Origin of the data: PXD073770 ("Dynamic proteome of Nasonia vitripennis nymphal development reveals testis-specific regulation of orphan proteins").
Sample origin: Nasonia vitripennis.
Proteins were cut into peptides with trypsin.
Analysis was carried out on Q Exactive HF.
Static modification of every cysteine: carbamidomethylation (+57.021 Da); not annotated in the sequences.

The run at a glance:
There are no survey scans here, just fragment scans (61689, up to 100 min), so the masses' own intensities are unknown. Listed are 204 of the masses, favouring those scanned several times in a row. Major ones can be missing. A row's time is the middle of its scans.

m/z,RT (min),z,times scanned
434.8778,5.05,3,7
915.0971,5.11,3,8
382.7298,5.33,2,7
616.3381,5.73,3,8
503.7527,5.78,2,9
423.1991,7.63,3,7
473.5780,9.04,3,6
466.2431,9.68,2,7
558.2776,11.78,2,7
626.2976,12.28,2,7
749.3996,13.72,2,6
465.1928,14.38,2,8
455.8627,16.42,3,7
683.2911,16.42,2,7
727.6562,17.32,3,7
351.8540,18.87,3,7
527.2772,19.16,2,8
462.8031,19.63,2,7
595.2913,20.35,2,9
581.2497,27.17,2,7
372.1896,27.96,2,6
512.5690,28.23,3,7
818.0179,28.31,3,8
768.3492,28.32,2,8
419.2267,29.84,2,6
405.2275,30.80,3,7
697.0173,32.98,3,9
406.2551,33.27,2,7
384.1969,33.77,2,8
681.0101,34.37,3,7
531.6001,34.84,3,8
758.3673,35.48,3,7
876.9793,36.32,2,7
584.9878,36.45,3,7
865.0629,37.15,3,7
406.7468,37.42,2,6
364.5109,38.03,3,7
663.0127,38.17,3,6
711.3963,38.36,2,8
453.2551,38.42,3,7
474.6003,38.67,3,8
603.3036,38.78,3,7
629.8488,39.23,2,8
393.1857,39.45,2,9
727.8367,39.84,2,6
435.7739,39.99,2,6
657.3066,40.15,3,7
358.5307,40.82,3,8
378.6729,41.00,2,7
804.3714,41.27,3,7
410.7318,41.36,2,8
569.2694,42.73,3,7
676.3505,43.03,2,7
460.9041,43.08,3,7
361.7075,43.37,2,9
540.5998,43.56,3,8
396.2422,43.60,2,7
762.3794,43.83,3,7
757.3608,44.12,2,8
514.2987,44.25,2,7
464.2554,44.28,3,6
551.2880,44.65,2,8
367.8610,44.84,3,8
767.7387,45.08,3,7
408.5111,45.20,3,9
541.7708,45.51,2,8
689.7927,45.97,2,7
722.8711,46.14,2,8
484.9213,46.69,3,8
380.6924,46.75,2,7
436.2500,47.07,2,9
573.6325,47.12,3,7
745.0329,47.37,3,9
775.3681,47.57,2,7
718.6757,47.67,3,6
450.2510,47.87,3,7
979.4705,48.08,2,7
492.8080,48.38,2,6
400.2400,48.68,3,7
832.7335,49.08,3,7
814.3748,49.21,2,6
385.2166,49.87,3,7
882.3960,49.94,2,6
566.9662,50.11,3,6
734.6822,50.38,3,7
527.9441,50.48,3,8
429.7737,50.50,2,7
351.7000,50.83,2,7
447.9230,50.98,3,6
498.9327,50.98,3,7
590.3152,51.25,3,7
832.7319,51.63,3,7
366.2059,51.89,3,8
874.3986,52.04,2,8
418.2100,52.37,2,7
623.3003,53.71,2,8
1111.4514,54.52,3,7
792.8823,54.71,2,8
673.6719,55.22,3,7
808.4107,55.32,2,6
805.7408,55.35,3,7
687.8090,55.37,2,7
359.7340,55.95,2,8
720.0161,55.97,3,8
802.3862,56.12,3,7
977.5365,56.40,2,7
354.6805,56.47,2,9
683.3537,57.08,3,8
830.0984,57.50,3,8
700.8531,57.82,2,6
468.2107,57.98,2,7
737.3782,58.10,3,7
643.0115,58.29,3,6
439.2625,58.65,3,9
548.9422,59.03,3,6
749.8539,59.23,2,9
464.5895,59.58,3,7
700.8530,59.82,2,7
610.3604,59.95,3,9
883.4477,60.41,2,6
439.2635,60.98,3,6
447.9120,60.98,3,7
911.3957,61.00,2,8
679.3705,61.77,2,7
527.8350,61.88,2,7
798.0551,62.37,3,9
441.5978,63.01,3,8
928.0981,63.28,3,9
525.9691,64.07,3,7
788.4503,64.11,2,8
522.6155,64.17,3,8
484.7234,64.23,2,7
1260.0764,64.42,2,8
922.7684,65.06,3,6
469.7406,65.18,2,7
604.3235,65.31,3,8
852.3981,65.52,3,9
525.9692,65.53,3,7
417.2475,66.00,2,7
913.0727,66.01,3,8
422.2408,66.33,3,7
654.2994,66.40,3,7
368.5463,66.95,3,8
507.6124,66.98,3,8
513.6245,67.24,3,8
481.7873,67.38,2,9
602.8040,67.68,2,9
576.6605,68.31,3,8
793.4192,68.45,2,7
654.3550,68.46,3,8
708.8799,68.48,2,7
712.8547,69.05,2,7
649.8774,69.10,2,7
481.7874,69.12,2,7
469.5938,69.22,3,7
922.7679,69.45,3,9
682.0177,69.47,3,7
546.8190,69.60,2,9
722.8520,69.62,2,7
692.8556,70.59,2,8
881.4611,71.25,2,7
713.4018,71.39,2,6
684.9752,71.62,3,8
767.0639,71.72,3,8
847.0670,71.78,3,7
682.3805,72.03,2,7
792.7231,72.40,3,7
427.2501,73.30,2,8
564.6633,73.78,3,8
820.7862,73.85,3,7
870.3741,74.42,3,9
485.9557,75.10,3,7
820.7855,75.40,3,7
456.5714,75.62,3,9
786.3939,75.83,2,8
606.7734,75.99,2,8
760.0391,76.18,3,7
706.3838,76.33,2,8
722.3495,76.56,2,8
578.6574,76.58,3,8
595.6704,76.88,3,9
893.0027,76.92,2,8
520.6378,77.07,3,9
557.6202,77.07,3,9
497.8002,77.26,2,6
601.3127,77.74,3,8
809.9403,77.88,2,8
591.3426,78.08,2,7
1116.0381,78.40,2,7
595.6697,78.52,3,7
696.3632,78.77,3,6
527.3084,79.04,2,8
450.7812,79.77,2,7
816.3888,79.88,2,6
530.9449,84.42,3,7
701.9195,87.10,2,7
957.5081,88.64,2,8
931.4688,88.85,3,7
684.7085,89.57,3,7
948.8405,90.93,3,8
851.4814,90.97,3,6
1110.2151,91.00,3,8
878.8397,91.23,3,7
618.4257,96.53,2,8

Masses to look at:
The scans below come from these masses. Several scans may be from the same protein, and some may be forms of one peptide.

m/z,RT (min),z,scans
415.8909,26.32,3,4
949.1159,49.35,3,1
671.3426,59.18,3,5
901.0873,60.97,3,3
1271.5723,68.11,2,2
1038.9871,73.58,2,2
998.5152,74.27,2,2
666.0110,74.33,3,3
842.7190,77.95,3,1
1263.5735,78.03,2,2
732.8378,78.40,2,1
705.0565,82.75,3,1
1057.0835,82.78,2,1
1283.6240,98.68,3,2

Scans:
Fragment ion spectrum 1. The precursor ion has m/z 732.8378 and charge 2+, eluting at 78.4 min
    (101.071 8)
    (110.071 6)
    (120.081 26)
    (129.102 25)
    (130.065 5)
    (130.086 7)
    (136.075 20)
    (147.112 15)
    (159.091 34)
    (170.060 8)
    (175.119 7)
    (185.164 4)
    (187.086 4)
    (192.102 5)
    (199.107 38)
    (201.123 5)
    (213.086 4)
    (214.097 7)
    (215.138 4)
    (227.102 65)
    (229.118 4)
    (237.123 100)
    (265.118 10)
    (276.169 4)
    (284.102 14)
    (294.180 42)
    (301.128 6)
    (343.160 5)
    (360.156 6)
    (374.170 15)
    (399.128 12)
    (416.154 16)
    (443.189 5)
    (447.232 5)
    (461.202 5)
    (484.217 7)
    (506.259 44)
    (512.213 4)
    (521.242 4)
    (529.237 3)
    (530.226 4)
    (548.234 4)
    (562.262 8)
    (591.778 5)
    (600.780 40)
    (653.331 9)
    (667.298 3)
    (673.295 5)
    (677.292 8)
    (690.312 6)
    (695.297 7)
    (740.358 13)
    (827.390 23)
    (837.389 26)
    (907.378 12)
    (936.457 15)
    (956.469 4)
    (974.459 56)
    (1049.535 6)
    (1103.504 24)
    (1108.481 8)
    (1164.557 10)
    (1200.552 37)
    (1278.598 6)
Peak identities: y1 +K at 147.11, y2 +F at 294.18, y4 +PD at 506.26, y5 +F at 653.33, y6 +S at 740.36, y7 +S at 827.39, y8 +F at 974.46, y9 +E at 1103.50, y10 +P at 1200.55, y10^2 at 600.78, b2 +TY at 265.12, y1-H2O at 129.10, y1-NH3 at 130.09, y2-H2O at 276.17, y10-H2O^2 at 591.78, a2 at 237.12, int PE-CO at 199.11, int PD at 213.09, int PE at 227.10, int FPD at 360.16, int PEF at 374.17, int PEFS at 461.20, int PEFSS at 548.23, int PEFSSF at 695.30, Imm-F at 120.08, Imm-Y at 136.08
Best candidate: TYPEFSSFPDFK
Assignment confidence: 0.99
Alternatives: none
Source protein: Uncharacterized protein (A0A7M7Q3P4)

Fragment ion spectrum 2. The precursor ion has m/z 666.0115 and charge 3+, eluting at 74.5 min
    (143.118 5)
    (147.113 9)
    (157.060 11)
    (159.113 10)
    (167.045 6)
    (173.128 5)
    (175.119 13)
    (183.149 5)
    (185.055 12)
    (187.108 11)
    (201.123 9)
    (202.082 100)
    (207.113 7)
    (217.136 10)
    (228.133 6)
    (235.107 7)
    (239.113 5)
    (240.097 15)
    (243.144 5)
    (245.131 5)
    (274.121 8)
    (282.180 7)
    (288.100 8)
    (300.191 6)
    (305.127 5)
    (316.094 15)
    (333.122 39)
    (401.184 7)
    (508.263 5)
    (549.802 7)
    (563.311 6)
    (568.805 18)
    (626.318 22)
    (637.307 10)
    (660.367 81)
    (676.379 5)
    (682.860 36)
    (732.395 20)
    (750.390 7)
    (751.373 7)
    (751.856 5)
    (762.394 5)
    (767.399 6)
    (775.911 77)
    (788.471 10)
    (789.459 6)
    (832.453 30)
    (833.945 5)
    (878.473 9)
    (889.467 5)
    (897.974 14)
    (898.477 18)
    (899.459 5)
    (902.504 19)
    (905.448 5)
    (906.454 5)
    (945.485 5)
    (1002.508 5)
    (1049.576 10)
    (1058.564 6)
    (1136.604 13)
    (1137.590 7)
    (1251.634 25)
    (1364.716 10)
Peak identities: y1 +R at 175.12, y5 at 563.31, y6 +P at 660.37, y8 +NK at 902.50, y9 +F at 1049.58, y10 +S at 1136.60, y10^2 at 568.81, y11 +D at 1251.63, y11^2 at 626.32, y12 +I at 1364.72, y12^2 at 682.86, y13^2 +V at 732.40, y14^2 +S at 775.91, y15^2 +L at 832.45, y16^2 +M at 897.97, b2 +SN at 202.08, b3 +M at 333.12, y14-NH3^2 at 767.40, y16-NH3^2 at 889.47, b2-NH3 at 185.06, b3-NH3 at 316.09, a3 at 305.13, int SV-CO at 159.11, int LS-CO at 173.13, int SV at 187.11, int LS at 201.12, int SF-CO at 207.11, int ML-CO at 217.14, int SF at 235.11, int NK at 243.14, int ML at 245.13, int LSV-H2O at 282.18, int LSV at 300.19, y16^2 iso1 at 898.48
Best candidate: SNMLSVIDSFNKPSTSLR
Assignment confidence: 0.99
Alternatives: none
Source protein: Uncharacterized protein (A0A7M7Q3P4)

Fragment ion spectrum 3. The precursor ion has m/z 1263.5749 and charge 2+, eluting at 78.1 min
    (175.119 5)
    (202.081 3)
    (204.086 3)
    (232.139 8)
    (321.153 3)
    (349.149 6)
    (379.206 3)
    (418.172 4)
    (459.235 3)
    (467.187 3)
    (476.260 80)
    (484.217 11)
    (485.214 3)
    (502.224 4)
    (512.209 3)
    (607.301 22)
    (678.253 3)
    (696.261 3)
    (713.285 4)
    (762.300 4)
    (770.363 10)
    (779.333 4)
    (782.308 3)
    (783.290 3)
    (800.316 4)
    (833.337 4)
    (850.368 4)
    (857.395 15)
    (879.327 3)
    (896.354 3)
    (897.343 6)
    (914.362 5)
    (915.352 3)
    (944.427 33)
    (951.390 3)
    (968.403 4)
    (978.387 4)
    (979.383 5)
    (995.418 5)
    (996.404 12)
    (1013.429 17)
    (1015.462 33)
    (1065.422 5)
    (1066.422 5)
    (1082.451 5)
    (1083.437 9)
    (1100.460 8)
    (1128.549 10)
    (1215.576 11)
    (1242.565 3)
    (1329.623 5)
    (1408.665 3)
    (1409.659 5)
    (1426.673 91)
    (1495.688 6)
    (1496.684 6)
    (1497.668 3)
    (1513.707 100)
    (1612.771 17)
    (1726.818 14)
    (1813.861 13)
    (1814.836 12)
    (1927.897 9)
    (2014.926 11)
Peak identities: y1 +R at 175.12, y2 +G at 232.14, y3 +F at 379.21, y4 +P at 476.26, y5 +M at 607.30, y6 +Y at 770.36, y7 +S at 857.40, y8 +S at 944.43, y9 +A at 1015.46, y10 +L at 1128.55, y11 +S at 1215.58, y12 +N at 1329.62, y13 +P at 1426.67, y14 +S at 1513.71, y15 +V at 1612.77, y16 +N at 1726.82, y17 +S at 1813.86, y18 +N at 1927.90, y19 +S at 2014.93, b4 at 349.15, b5 +Y at 512.21, b7 +SN at 713.29, b8 +S at 800.32, b9 +N at 914.36, b10 +V at 1013.43, b11 +S at 1100.46, y4-NH3 at 459.24, y13-H2O at 1408.67, y13-NH3 at 1409.66, y14-H2O at 1495.69, y14-NH3 at 1496.68, b7-NH3 at 696.26, b8-H2O at 782.31, b8-NH3 at 783.29, b9-H2O at 896.35, b9-NH3 at 897.34, b10-H2O at 995.42, b10-NH3 at 996.40, b11-H2O at 1082.45, b11-NH3 at 1083.44, a4 at 321.15, a5 at 484.22, int SN at 202.08
Best candidate: YAGGYSNSNVSPNSLASSYMPFGR
Assignment confidence: 0.99
Alternatives: none
Source protein: Uncharacterized protein (A0A7M7Q3P4)

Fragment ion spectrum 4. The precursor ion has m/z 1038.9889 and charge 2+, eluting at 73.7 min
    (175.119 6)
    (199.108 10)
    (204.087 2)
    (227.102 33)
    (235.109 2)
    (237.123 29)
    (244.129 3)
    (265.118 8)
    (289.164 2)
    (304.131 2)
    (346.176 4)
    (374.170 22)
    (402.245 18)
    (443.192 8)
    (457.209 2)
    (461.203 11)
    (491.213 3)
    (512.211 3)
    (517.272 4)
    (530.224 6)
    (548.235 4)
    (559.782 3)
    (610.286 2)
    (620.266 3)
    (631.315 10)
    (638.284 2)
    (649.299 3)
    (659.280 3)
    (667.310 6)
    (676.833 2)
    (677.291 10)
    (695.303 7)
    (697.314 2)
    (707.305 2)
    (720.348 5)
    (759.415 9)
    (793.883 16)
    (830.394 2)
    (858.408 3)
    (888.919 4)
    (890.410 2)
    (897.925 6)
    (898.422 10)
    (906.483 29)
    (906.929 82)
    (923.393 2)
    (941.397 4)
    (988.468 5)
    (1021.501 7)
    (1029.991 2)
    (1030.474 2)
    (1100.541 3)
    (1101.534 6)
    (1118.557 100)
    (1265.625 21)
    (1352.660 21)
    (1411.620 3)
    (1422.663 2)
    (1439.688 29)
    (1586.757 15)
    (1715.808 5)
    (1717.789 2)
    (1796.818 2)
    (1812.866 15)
Relative to scan 1, the neutral mass is about 612.30 Da heavier. The peaks in common include scan 1's b2. Shifted by that mass: that scan's y1 to 759.42 (y6 here), y2 to 906.48 (y7 here), y4 to 1118.56 (y9 here), y5 to 1265.63 (y10 here), y6 to 1352.66 (y11 here).
Peak identities: y1 +R at 175.12, y2 +N at 289.16, y3 +L at 402.25, y4 +D at 517.27, y5 +N at 631.32, y6 +K at 759.42, y7 +F at 906.48, y8 +D at 1021.50, y9 +P at 1118.56, y9^2 at 559.78, y10 +F at 1265.63, y11 +S at 1352.66, y11^2 at 676.83, y12 +S at 1439.69, y12^2 at 720.35, y13 +F at 1586.76, y13^2 at 793.88, y14 +E at 1715.81, y14^2 at 858.41, y15 +P at 1812.87, y15^2 at 906.93, y16^2 +Y at 988.47, b2 +TY at 265.12, b4 +PE at 491.21, b5 +F at 638.28, y9-H2O at 1100.54, y9-NH3 at 1101.53, y12-NH3 at 1422.66, y15-H2O^2 at 897.93, y15-NH3^2 at 898.42, b5-H2O at 620.27, b6-H2O at 707.31, b8-H2O at 941.40, a2 at 237.12, a5 at 610.29, precursor-NH3^2 at 1030.47, int PE-CO at 199.11, int PE at 227.10, int FS at 235.11, int PEF at 374.17, int PEFS at 461.20, int PEFSS at 548.24, int PEFSSF at 695.30
Best candidate: TYPEFSSFPDFKNDLNR
Assignment confidence: 0.99
Alternatives: none
Source protein: Uncharacterized protein (A0A7M7Q3P4)

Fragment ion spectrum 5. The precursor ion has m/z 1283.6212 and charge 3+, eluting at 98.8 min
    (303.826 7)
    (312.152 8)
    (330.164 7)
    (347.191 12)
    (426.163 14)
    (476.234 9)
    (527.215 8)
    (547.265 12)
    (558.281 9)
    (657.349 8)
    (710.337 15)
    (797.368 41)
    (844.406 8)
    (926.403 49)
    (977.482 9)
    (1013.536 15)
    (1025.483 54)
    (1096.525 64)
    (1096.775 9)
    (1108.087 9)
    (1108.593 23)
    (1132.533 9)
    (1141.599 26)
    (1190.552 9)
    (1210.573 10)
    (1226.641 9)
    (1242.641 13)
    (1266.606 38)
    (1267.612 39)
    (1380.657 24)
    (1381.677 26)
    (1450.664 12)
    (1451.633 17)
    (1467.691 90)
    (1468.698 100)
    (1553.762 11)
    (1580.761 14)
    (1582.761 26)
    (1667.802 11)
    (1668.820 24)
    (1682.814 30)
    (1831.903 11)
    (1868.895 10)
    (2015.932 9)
Peak identities: no ion series assigned
Best candidate: no confident match
Some peaks fit a peptide that may have been co-isolated: IESVEVDKLQTYFDYFDATISNGLAVESYAEAEK, charge 3, m/z 1282.28; its peaks: b3 at 330.16, y3 at 347.19, y4 at 476.23, b5 at 558.28, b6 at 657.35, y6 at 710.34, y7 at 797.37, y9 at 1025.48, y13 at 1380.66, y14 at 1467.69

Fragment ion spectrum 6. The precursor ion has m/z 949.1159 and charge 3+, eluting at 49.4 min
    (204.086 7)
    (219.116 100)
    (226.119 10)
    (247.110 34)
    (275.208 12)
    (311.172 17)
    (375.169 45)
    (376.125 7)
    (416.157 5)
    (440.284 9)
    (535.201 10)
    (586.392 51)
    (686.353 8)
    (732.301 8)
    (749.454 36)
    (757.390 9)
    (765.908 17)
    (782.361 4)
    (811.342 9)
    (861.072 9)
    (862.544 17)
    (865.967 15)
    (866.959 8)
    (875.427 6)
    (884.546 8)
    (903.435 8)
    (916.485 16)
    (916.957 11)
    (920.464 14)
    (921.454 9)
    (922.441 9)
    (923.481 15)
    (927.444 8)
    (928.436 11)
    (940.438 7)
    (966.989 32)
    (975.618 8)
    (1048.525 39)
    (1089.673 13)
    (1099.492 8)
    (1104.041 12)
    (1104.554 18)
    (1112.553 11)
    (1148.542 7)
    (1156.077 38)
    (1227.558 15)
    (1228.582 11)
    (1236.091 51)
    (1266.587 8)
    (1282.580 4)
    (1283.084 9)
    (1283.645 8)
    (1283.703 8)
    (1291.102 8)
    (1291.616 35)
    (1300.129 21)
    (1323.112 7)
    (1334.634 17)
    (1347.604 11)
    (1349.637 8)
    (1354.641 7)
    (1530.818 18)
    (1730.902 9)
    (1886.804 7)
Peak identities: y2 +KK at 275.21, y5 +PTL at 586.39, y6 +Y at 749.45, y7 +I at 862.54, y8 +I at 975.62, y9 +N at 1089.67, y13 at 1530.82, y13^2 at 765.91, y15 +SI at 1730.90, y15^2 at 865.97, y16^2 +D at 923.48, y17^2 +S at 966.99, y18^2 +Y at 1048.53, y19^2 +Q at 1112.55, y20^2 +S at 1156.08, y21^2 +C at 1236.09, y22^2 +Q at 1300.13, y23^2 +V at 1349.64, b2 +M[+15.9949]V at 247.11, b3 +Q at 375.17, b4 +C at 535.20, y13-NH3^2 at 757.39, y19-NH3^2 at 1104.04, y21-NH3^2 at 1227.56, y22-H2O^2 at 1291.10, y22-NH3^2 at 1291.62, b3-CH4SO at 311.17, a2 at 219.12, int PTLK at 440.28
Best candidate: M[+15.9949]VQCSQYSDSISCGHNIIYPTLKK
Assignment confidence: 0.99
Alternatives: none
Source protein: Uncharacterized protein (A0A7M7Q3P4)

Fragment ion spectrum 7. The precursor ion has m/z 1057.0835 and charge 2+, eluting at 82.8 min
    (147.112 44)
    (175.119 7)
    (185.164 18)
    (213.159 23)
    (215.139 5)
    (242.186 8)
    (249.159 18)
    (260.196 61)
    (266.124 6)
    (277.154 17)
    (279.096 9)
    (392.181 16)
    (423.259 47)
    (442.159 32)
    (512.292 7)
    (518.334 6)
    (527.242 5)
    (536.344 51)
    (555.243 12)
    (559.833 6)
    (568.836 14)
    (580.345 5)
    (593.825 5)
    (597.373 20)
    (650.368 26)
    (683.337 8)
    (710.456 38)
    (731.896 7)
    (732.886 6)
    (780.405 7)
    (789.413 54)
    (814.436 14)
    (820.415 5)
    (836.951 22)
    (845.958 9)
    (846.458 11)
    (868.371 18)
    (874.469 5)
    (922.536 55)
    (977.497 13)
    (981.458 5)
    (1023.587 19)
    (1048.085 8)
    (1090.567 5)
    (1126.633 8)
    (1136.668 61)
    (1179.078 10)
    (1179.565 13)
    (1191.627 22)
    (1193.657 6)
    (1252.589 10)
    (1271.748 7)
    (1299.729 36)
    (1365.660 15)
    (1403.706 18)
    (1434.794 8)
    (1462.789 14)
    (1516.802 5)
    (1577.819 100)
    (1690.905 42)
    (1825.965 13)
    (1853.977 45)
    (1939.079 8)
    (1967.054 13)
Peak identities: y1 +K at 147.11, y2 +I at 260.20, y3 +Y at 423.26, y4 +L at 536.34, y6 +YD at 814.44, y7 +Y at 977.50, y9 +TL at 1191.63, y11 +PD at 1403.71, y12 +L at 1516.80, y13^2 +R at 836.95, b2 +VL at 213.16, b5 +IDR at 597.37, b6 +L at 710.46, b8 +PD at 922.54, b9 +T at 1023.59, b9^2 at 512.29, b10 +L at 1136.67, b10^2 at 568.84, b11 +Y at 1299.73, b11^2 at 650.37, b12 +Y at 1462.79, b12^2 at 731.90, b13 +D at 1577.82, b13^2 at 789.41, b14 +L at 1690.91, b14^2 at 845.96, b15 +Y at 1853.98, b16 +I at 1967.05, y2-H2O at 242.19, y4-H2O at 518.33, b5-NH3 at 580.35, b10-H2O^2 at 559.83, b13-H2O^2 at 780.41, a2 at 185.16, a12 at 1434.79, a15 at 1825.97, precursor-H2O^2 at 1048.09, int TL at 215.14, int LY-CO at 249.16, int LY at 277.15, int YD at 279.10, int YDL at 392.18, int YYD at 442.16, int LYYD at 555.24, b14^2 iso1 at 846.46
Best candidate: VLIDRLPDTLYYDLYIK
Assignment confidence: 0.99
Alternatives: none
Source protein: Uncharacterized protein (A0A7M7Q3P4)

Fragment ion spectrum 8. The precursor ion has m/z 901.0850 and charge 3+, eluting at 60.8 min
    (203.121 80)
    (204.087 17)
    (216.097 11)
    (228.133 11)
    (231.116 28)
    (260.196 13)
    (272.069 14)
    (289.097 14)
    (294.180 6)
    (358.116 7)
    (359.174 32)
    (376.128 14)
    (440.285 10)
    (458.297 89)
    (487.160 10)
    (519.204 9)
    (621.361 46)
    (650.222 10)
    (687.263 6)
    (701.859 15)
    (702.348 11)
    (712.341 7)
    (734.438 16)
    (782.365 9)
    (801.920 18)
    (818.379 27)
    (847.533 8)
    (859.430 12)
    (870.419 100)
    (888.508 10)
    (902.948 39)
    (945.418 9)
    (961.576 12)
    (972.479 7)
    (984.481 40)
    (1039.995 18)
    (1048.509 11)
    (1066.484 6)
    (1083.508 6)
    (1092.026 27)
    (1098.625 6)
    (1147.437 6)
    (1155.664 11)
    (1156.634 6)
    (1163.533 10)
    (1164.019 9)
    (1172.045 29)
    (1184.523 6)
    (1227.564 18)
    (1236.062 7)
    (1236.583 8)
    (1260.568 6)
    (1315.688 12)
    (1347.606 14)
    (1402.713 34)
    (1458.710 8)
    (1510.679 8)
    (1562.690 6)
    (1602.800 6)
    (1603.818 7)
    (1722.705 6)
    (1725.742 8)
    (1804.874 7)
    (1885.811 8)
Peak identities: y2 +LK at 260.20, y4 +PT at 458.30, y5 +Y at 621.36, y6 +I at 734.44, y7 +I at 847.53, y8 +N at 961.58, y9 +H at 1098.63, y10 +G at 1155.66, y11 +C at 1315.69, y12 +S at 1402.71, y12^2 at 701.86, y14^2 +SI at 801.92, y15^2 +D at 859.43, y16 +S at 1804.87, y16^2 at 902.95, y17^2 +Y at 984.48, y18^2 +Q at 1048.51, y19^2 +S at 1092.03, y20^2 +C at 1172.05, y21^2 +Q at 1236.06, b2 +MV at 231.12, b3 +Q at 359.17, b4 +C at 519.20, y4-H2O at 440.29, y18-NH3^2 at 1040.00, y19-NH3^2 at 1083.51, y20-NH3^2 at 1163.53, y21-NH3^2 at 1227.56, a2 at 203.12, int SQ at 216.10, int VQ at 228.13, int QC at 289.10, int QCS-H2O at 358.12, int QCS at 376.13
Best candidate: MVQCSQYSDSISCGHNIIYPTLK
Assignment confidence: 0.99
Alternatives: none
Source protein: Uncharacterized protein (A0A7M7Q3P4)

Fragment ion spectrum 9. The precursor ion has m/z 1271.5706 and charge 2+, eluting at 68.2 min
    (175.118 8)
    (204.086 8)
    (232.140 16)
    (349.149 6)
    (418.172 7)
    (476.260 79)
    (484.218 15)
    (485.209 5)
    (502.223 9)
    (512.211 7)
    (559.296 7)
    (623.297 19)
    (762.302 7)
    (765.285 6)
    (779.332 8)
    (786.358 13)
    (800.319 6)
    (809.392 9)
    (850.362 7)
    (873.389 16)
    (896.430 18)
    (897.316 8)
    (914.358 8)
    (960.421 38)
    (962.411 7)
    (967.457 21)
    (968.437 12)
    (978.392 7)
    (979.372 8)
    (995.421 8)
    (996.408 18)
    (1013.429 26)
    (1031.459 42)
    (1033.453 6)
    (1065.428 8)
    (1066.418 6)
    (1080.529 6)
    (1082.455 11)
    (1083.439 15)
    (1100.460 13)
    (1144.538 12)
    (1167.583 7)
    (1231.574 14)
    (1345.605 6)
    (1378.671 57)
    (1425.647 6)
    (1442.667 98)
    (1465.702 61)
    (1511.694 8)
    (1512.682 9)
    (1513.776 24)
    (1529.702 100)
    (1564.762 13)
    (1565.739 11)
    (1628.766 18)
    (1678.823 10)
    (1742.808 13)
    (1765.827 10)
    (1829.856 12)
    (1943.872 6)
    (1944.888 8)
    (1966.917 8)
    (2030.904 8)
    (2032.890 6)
Compared with scan 3, this peptide measures about 15.99 Da heavier. The peaks in common include scan 3's b5, b8, b9, b10, b11, y1, y2 and y4. Moved by the same mass: that scan's y5 to 623.30, y6 to 786.36, y7 to 873.39, y8 to 960.42, y9 to 1031.46.
Peak identities: y1 +R at 175.12, y2 +G at 232.14, y4 +PF at 476.26, y5 +M[+15.9949] at 623.30, y6 +Y at 786.36, y7 +S at 873.39, y8 +S at 960.42, y9 +A at 1031.46, y10 +L at 1144.54, y11 +S at 1231.57, y12 +N at 1345.61, y13 +P at 1442.67, y14 +S at 1529.70, y15 +V at 1628.77, y16 +N at 1742.81, y17 +S at 1829.86, y18 +N at 1943.87, y19 +S at 2030.90, b4 at 349.15, b5 +Y at 512.21, b8 +SNS at 800.32, b9 +N at 914.36, b10 +V at 1013.43, b11 +S at 1100.46, y5-CH4SO at 559.30, y7-CH4SO at 809.39, y9-CH4SO at 967.46, y11-CH4SO at 1167.58, y13-CH4SO at 1378.67, y13-NH3 at 1425.65, y14-CH4SO at 1465.70, y14-NH3 at 1512.68, y15-CH4SO at 1564.76, y16-CH4SO at 1678.82, y19-CH4SO at 1966.92, b10-H2O at 995.42, b10-NH3 at 996.41, b11-H2O at 1082.46, b11-NH3 at 1083.44, a5 at 484.22, y18 iso1 at 1944.89
Best candidate: YAGGYSNSNVSPNSLASSYM[+15.9949]PFGR
Assignment confidence: 0.99
Alternatives: none
Source protein: Uncharacterized protein (A0A7M7Q3P4)

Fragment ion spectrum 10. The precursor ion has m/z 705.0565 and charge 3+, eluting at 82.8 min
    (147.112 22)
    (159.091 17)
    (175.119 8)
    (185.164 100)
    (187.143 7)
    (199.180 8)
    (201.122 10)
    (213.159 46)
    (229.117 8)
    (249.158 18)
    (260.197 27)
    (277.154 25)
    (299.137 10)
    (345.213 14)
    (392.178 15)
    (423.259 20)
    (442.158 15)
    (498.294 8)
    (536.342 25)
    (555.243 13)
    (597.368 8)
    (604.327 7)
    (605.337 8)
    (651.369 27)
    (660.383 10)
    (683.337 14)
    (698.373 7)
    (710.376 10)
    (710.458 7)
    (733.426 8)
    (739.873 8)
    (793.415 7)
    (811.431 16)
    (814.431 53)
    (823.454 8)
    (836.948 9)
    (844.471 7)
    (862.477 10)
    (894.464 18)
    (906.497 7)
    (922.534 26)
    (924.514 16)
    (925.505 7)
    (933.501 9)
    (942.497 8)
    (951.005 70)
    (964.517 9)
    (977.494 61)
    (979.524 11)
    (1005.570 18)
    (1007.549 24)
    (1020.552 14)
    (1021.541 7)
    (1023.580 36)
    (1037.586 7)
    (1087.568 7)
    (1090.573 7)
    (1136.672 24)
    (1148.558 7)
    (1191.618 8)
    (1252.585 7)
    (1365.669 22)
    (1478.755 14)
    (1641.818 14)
Same neutral mass as scan 7, at another charge and at about the same time. Recurring here: that scan's y1, y2, y3, y4, y6, y7, y9 and y13^2.
Peak identities: y1 +K at 147.11, y2 +I at 260.20, y3 +Y at 423.26, y4 +L at 536.34, y5 +D at 651.37, y6 +Y at 814.43, y7 +Y at 977.49, y8 +L at 1090.57, y9 +T at 1191.62, y13^2 at 836.95, y14^2 +D at 894.46, y15^2 +I at 951.01, y16^2 +L at 1007.55, b2 +VL at 213.16, b5 +IDR at 597.37, b6 +L at 710.46, b8 +PD at 922.53, b9 +T at 1023.58, b10 +L at 1136.67, y15-NH3^2 at 942.50, b9-H2O at 1005.57, a2 at 185.16, int ID-CO at 201.12, int ID at 229.12, int LY-CO at 249.16, int LY at 277.15, int YDL at 392.18, int YYD at 442.16, int LYYD at 555.24
Best candidate: VLIDRLPDTLYYDLYIK
Assignment confidence: 0.99
Alternatives: none
Source protein: Uncharacterized protein (A0A7M7Q3P4)

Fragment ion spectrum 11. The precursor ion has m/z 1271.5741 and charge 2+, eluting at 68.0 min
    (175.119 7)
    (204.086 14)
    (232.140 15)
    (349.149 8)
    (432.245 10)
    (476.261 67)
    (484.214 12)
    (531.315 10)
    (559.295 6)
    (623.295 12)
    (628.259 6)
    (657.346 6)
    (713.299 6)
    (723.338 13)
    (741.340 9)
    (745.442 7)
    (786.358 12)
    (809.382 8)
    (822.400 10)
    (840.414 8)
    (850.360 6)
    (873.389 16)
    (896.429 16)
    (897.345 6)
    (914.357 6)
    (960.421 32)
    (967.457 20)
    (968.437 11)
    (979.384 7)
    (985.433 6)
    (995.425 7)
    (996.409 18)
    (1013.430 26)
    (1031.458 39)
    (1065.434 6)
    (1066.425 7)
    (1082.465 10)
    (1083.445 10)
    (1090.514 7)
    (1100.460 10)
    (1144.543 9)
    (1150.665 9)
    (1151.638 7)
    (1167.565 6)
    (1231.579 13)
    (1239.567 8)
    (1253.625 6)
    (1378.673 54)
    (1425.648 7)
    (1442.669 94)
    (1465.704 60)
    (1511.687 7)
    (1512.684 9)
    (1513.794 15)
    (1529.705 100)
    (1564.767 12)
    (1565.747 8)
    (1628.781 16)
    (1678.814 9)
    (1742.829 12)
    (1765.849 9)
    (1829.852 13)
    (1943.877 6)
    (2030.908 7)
The same precursor as scan 9 and at about the same time. Recurring here: scan 9's y11, y13, y14, y15, y16, y17, y18 and y19.
Peak identities: y1 +R at 175.12, y2 +G at 232.14, y4 +PF at 476.26, y5 +M[+15.9949] at 623.30, y6 +Y at 786.36, y7 +S at 873.39, y8 +S at 960.42, y9 +A at 1031.46, y10 +L at 1144.54, y11 +S at 1231.58, y13 +PN at 1442.67, y14 +S at 1529.71, y15 +V at 1628.78, y16 +N at 1742.83, y17 +S at 1829.85, y18 +N at 1943.88, y19 +S at 2030.91, b4 at 349.15, b9 at 914.36, b10 +V at 1013.43, b11 +S at 1100.46, b15 at 1511.69, y5-CH4SO at 559.30, y8-CH4SO at 896.43, y9-CH4SO at 967.46, y13-CH4SO at 1378.67, y13-NH3 at 1425.65, y14-CH4SO at 1465.70, y14-NH3 at 1512.68, y15-CH4SO at 1564.77, y16-CH4SO at 1678.81, y17-CH4SO at 1765.85, b9-NH3 at 897.35, b10-H2O at 995.43, b10-NH3 at 996.41, b11-H2O at 1082.47, b11-NH3 at 1083.45, a10 at 985.43, precursor-CH4SO^2 at 1239.57
Best candidate: YAGGYSNSNVSPNSLASSYM[+15.9949]PFGR
Assignment confidence: 0.99
Alternatives: none
Source protein: Uncharacterized protein (A0A7M7Q3P4)

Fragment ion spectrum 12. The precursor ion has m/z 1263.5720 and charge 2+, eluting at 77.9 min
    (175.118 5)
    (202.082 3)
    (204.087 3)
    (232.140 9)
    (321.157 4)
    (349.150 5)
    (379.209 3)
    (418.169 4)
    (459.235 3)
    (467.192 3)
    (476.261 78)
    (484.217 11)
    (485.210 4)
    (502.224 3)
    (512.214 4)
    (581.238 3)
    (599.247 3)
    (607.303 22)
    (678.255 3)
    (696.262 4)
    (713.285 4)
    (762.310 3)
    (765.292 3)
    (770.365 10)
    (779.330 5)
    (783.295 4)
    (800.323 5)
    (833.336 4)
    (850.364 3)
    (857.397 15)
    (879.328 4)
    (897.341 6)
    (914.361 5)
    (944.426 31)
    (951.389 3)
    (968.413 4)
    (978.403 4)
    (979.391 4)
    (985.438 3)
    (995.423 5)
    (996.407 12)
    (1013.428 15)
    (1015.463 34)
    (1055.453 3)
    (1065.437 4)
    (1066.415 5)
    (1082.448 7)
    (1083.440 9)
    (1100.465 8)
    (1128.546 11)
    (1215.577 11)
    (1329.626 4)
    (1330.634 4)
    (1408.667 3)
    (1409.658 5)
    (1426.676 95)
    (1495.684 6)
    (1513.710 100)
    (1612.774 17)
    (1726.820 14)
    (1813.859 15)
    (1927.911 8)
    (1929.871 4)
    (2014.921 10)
The same precursor as scan 3 and at about the same time. The peaks in common include that scan's y12, y13, y14, y15, y16, y17, y18 and y19.
Peak identities: y1 +R at 175.12, y2 +G at 232.14, y3 +F at 379.21, y4 +P at 476.26, y5 +M at 607.30, y6 +Y at 770.37, y7 +S at 857.40, y8 +S at 944.43, y9 +A at 1015.46, y10 +L at 1128.55, y11 +S at 1215.58, y12 +N at 1329.63, y13 +P at 1426.68, y14 +S at 1513.71, y15 +V at 1612.77, y16 +N at 1726.82, y17 +S at 1813.86, y18 +N at 1927.91, y19 +S at 2014.92, b4 at 349.15, b5 +Y at 512.21, b6 +S at 599.25, b7 +N at 713.29, b8 +S at 800.32, b9 +N at 914.36, b10 +V at 1013.43, b11 +S at 1100.47, y4-NH3 at 459.24, y13-H2O at 1408.67, y13-NH3 at 1409.66, y14-H2O at 1495.68, b6-H2O at 581.24, b7-NH3 at 696.26, b8-NH3 at 783.30, b9-NH3 at 897.34, b10-H2O at 995.42, b10-NH3 at 996.41, b11-H2O at 1082.45, b11-NH3 at 1083.44, a4 at 321.16, a5 at 484.22, a10 at 985.44, int SN at 202.08, y12 iso1 at 1330.63
Best candidate: YAGGYSNSNVSPNSLASSYMPFGR
Assignment confidence: 0.99
Alternatives: none
Source protein: Uncharacterized protein (A0A7M7Q3P4)

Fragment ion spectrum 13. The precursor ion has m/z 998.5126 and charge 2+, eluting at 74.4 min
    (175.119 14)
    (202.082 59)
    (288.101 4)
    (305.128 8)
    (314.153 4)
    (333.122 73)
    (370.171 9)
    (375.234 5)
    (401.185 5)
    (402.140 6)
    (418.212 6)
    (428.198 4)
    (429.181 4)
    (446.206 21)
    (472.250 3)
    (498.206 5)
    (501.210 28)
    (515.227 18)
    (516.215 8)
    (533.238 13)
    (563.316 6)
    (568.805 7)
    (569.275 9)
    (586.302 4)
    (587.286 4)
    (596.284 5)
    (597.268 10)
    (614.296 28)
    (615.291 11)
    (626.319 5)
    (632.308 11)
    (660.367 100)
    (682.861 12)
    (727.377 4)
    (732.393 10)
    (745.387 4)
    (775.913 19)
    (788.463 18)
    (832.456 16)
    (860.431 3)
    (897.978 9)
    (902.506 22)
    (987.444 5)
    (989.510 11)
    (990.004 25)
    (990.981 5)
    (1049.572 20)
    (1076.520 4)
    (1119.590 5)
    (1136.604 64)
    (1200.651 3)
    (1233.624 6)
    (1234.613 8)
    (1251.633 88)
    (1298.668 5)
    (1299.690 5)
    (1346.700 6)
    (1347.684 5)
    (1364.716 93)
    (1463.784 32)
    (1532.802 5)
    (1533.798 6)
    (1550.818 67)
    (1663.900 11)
Same neutral mass as scan 2, in a different charge state and at about the same time. Shared peaks include scan 2's y11, y11^2, y12, y12^2, y13^2, y14^2, y15^2 and y16^2.
Peak identities: y1 +R at 175.12, y3 +SL at 375.23, y5 +ST at 563.32, y6 +P at 660.37, y7 +K at 788.46, y8 +N at 902.51, y9 +F at 1049.57, y10 +S at 1136.60, y10^2 at 568.81, y11 +D at 1251.63, y11^2 at 626.32, y12 +I at 1364.72, y12^2 at 682.86, y13 +V at 1463.78, y13^2 at 732.39, y14 +S at 1550.82, y14^2 at 775.91, y15 +L at 1663.90, y15^2 at 832.46, y16^2 +M at 897.98, b2 +SN at 202.08, b3 +M at 333.12, b4 +L at 446.21, b5 +S at 533.24, b6 +V at 632.31, b7 +I at 745.39, y11-H2O at 1233.62, y11-NH3 at 1234.61, y12-H2O at 1346.70, y12-NH3 at 1347.68, y14-H2O at 1532.80, y14-NH3 at 1533.80, b4-H2O at 428.20, b4-NH3 at 429.18, b5-H2O at 515.23, b5-NH3 at 516.22, b6-H2O at 614.30, b7-H2O at 727.38, a3 at 305.13, a4 at 418.21, precursor-H2O^2 at 989.51, precursor-NH3^2 at 990.00
Best candidate: SNMLSVIDSFNKPSTSLR
Assignment confidence: 0.99
Alternatives: none
Source protein: Uncharacterized protein (A0A7M7Q3P4)

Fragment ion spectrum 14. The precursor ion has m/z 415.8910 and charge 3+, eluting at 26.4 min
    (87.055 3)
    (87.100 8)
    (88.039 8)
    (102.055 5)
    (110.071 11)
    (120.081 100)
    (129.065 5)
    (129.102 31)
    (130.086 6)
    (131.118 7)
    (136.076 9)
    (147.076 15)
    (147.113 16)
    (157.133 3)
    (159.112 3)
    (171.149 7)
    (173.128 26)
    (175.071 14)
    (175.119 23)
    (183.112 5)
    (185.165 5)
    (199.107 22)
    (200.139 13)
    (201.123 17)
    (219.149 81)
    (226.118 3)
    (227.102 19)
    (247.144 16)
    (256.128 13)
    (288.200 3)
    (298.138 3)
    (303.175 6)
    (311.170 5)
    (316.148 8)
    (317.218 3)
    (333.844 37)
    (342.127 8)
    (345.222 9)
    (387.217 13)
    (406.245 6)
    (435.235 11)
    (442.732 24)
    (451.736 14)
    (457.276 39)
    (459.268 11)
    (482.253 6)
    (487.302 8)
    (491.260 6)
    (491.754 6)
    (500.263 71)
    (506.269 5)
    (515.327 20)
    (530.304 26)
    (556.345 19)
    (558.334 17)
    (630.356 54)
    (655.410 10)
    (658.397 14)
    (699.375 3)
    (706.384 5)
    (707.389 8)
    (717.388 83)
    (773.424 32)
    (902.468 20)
Peak identities: y1 +R at 175.12, y2 +L at 288.20, y3 +G at 345.22, y4 +N at 459.27, y5 +A at 530.30, y6 +K at 658.40, y7 +D at 773.42, y7^2 at 387.22, y8 +E at 902.47, y8^2 at 451.74, y9^2 +P at 500.26, y9^3 at 333.84, b2 +FV at 247.14, y8-H2O^2 at 442.73, y9-H2O^2 at 491.26, y9-NH3^2 at 491.75, a2 at 219.15, int PE-CO at 199.11, int KA at 200.14, int PE at 227.10, int PED at 342.13, Imm-N at 87.06, Imm-D at 88.04, Imm-E at 102.06, Imm-F at 120.08
Best candidate: FVPEDKANGLR
Assignment confidence: 0.99
Alternatives: none
Source protein: Uncharacterized protein (A0A7M7Q3P4)

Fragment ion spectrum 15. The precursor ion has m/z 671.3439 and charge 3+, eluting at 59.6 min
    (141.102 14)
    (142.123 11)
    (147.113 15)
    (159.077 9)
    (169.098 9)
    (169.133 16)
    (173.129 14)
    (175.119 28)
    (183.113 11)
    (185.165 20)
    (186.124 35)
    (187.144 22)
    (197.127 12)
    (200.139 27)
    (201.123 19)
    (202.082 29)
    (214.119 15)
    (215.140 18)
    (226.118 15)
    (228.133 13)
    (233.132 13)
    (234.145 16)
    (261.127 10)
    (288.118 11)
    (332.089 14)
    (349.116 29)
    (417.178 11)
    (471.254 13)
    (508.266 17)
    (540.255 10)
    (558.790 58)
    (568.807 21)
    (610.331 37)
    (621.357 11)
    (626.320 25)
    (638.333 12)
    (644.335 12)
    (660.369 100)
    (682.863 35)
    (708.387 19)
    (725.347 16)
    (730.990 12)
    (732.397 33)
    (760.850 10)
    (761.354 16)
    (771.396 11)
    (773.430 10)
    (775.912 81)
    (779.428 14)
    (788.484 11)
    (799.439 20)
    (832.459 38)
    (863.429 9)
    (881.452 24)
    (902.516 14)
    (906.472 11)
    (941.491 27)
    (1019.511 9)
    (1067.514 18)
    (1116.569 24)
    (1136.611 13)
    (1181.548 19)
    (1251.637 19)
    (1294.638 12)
Compared with scan 2, the neutral mass is about 16.00 Da heavier. Recurring here: that scan's y10, y10^2, y11, y11^2, y12^2, y13^2, y14^2 and y15^2. Moved by the same mass: scan 2's b3 to 349.12.
Peak identities: y1 +R at 175.12, y6 at 660.37, y8 +NK at 902.52, y10 +SF at 1136.61, y10^2 at 568.81, y11 +D at 1251.64, y11^2 at 626.32, y12^2 +I at 682.86, y13^2 +V at 732.40, y14^2 +S at 775.91, y15^2 +L at 832.46, b2 +SN at 202.08, b3 +M[+15.9949] at 349.12, b3-NH3 at 332.09
Best candidate: SNM[+15.9949]LSVIDSFNKPSTSLR
Assignment confidence: 0.99
Alternatives: none
Source protein: Uncharacterized protein (A0A7M7Q3P4)

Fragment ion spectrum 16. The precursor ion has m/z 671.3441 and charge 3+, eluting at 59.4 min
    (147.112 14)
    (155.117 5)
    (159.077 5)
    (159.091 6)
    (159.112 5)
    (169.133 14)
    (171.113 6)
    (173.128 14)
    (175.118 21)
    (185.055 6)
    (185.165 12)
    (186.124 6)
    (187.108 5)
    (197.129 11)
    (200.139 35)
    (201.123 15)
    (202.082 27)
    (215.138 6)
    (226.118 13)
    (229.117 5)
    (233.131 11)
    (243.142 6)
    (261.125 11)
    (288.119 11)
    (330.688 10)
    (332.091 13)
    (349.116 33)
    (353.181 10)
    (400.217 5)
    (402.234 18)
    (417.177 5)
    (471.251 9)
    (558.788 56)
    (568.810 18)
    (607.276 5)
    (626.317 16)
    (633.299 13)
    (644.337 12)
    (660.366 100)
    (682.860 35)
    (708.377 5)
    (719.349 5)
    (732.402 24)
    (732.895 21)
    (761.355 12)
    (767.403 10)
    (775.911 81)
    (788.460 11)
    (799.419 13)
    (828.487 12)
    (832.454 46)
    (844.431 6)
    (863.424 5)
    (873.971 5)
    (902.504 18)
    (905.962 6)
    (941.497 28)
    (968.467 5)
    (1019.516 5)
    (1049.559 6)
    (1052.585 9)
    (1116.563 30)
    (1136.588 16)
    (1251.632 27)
The same precursor as scan 15 and at about the same time. Shared peaks include that scan's y8, y10^2, y11, y11^2, y12^2, y13^2, y14^2 and y15^2.
Peak identities: y1 +R at 175.12, y6 at 660.37, y6^2 at 330.69, y7 +K at 788.46, y8 +N at 902.50, y9 +F at 1049.56, y10^2 +S at 568.81, y11 +D at 1251.63, y11^2 at 626.32, y12^2 +I at 682.86, y13^2 +V at 732.40, y14^2 +S at 775.91, y15^2 +L at 832.45, y16^2 +M[+15.9949] at 905.96, b2 +SN at 202.08, b3 +M[+15.9949] at 349.12, y14-NH3^2 at 767.40, y16-CH4SO^2 at 873.97, b2-NH3 at 185.06, b3-NH3 at 332.09, int SV-CO at 159.11, int LS-CO at 173.13, int SV at 187.11, int LS at 201.12, int ID at 229.12, int M[+15.9949]L-CO at 233.13, int M[+15.9949]L at 261.13
Best candidate: SNM[+15.9949]LSVIDSFNKPSTSLR
Assignment confidence: 0.99
Alternatives: none
Source protein: Uncharacterized protein (A0A7M7Q3P4)

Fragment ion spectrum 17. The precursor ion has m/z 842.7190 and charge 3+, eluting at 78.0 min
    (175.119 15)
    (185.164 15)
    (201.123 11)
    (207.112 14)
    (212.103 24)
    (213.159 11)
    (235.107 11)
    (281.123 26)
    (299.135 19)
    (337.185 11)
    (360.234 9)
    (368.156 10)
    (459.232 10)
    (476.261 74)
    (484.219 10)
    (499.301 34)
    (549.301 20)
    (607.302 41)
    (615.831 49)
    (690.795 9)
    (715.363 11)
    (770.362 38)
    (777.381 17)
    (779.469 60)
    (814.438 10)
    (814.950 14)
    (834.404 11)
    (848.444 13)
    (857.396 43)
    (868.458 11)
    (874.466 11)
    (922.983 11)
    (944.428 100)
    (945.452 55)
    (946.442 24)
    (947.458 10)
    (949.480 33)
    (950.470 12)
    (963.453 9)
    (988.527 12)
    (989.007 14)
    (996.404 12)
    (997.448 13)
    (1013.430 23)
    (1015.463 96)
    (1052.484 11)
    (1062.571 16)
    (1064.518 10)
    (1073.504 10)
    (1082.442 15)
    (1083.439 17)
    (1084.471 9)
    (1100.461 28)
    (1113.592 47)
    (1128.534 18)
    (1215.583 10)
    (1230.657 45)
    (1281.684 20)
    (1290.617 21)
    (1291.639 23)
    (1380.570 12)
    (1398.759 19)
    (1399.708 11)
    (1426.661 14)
Same neutral mass as scan 3, in a different charge state and at about the same time. Recurring here: that scan's y1, y4, y5, y6, y7, y8, y9 and y11.
Peak identities: y1 +R at 175.12, y4 +PFG at 476.26, y5 +M at 607.30, y6 +Y at 770.36, y7 +S at 857.40, y8 +S at 944.43, y9 +A at 1015.46, y11 +SL at 1215.58, b2 +YA at 235.11, b10 at 1013.43, b11 +S at 1100.46, y4-NH3 at 459.23, y9-H2O at 997.45, b10-NH3 at 996.40, b11-NH3 at 1083.44, b14-H2O at 1380.57, a2 at 207.11, int SL at 201.12, int PN at 212.10, int SPN-H2O at 281.12, int SPN at 299.14
Best candidate: YAGGYSNSNVSPNSLASSYMPFGR
Assignment confidence: 0.99
Alternatives: none
Source protein: Uncharacterized protein (A0A7M7Q3P4)

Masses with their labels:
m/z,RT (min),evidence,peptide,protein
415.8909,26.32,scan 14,FVPEDKANGLR,Uncharacterized protein (A0A7M7Q3P4)
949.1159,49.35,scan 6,M[+15.9949]VQCSQYSDSISCGHNIIYPTLKK,Uncharacterized protein (A0A7M7Q3P4)
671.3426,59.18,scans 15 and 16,SNM[+15.9949]LSVIDSFNKPSTSLR,Uncharacterized protein (A0A7M7Q3P4)
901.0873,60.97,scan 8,MVQCSQYSDSISCGHNIIYPTLK,Uncharacterized protein (A0A7M7Q3P4)
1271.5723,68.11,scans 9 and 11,YAGGYSNSNVSPNSLASSYM[+15.9949]PFGR,Uncharacterized protein (A0A7M7Q3P4)
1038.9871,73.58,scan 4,TYPEFSSFPDFKNDLNR,Uncharacterized protein (A0A7M7Q3P4)
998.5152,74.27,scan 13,SNMLSVIDSFNKPSTSLR,Uncharacterized protein (A0A7M7Q3P4)
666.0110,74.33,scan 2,SNMLSVIDSFNKPSTSLR,Uncharacterized protein (A0A7M7Q3P4)
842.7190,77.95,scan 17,YAGGYSNSNVSPNSLASSYMPFGR,Uncharacterized protein (A0A7M7Q3P4)
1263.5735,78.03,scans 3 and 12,YAGGYSNSNVSPNSLASSYMPFGR,Uncharacterized protein (A0A7M7Q3P4)
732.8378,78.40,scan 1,TYPEFSSFPDFK,Uncharacterized protein (A0A7M7Q3P4)
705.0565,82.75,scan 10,VLIDRLPDTLYYDLYIK,Uncharacterized protein (A0A7M7Q3P4)
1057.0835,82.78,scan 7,VLIDRLPDTLYYDLYIK,Uncharacterized protein (A0A7M7Q3P4)
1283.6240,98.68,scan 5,unlabelled,-

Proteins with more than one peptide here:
- Scans 1, 2, 3, 4, 6, 7, 8, 9, 10, 11, 12, 13, 14, 15, 16 and 17: 8 peptides of Uncharacterized protein (A0A7M7Q3P4). These scans cover residues 1203-1237, 1254-1305 and 1358-1381 of its 2013 residues.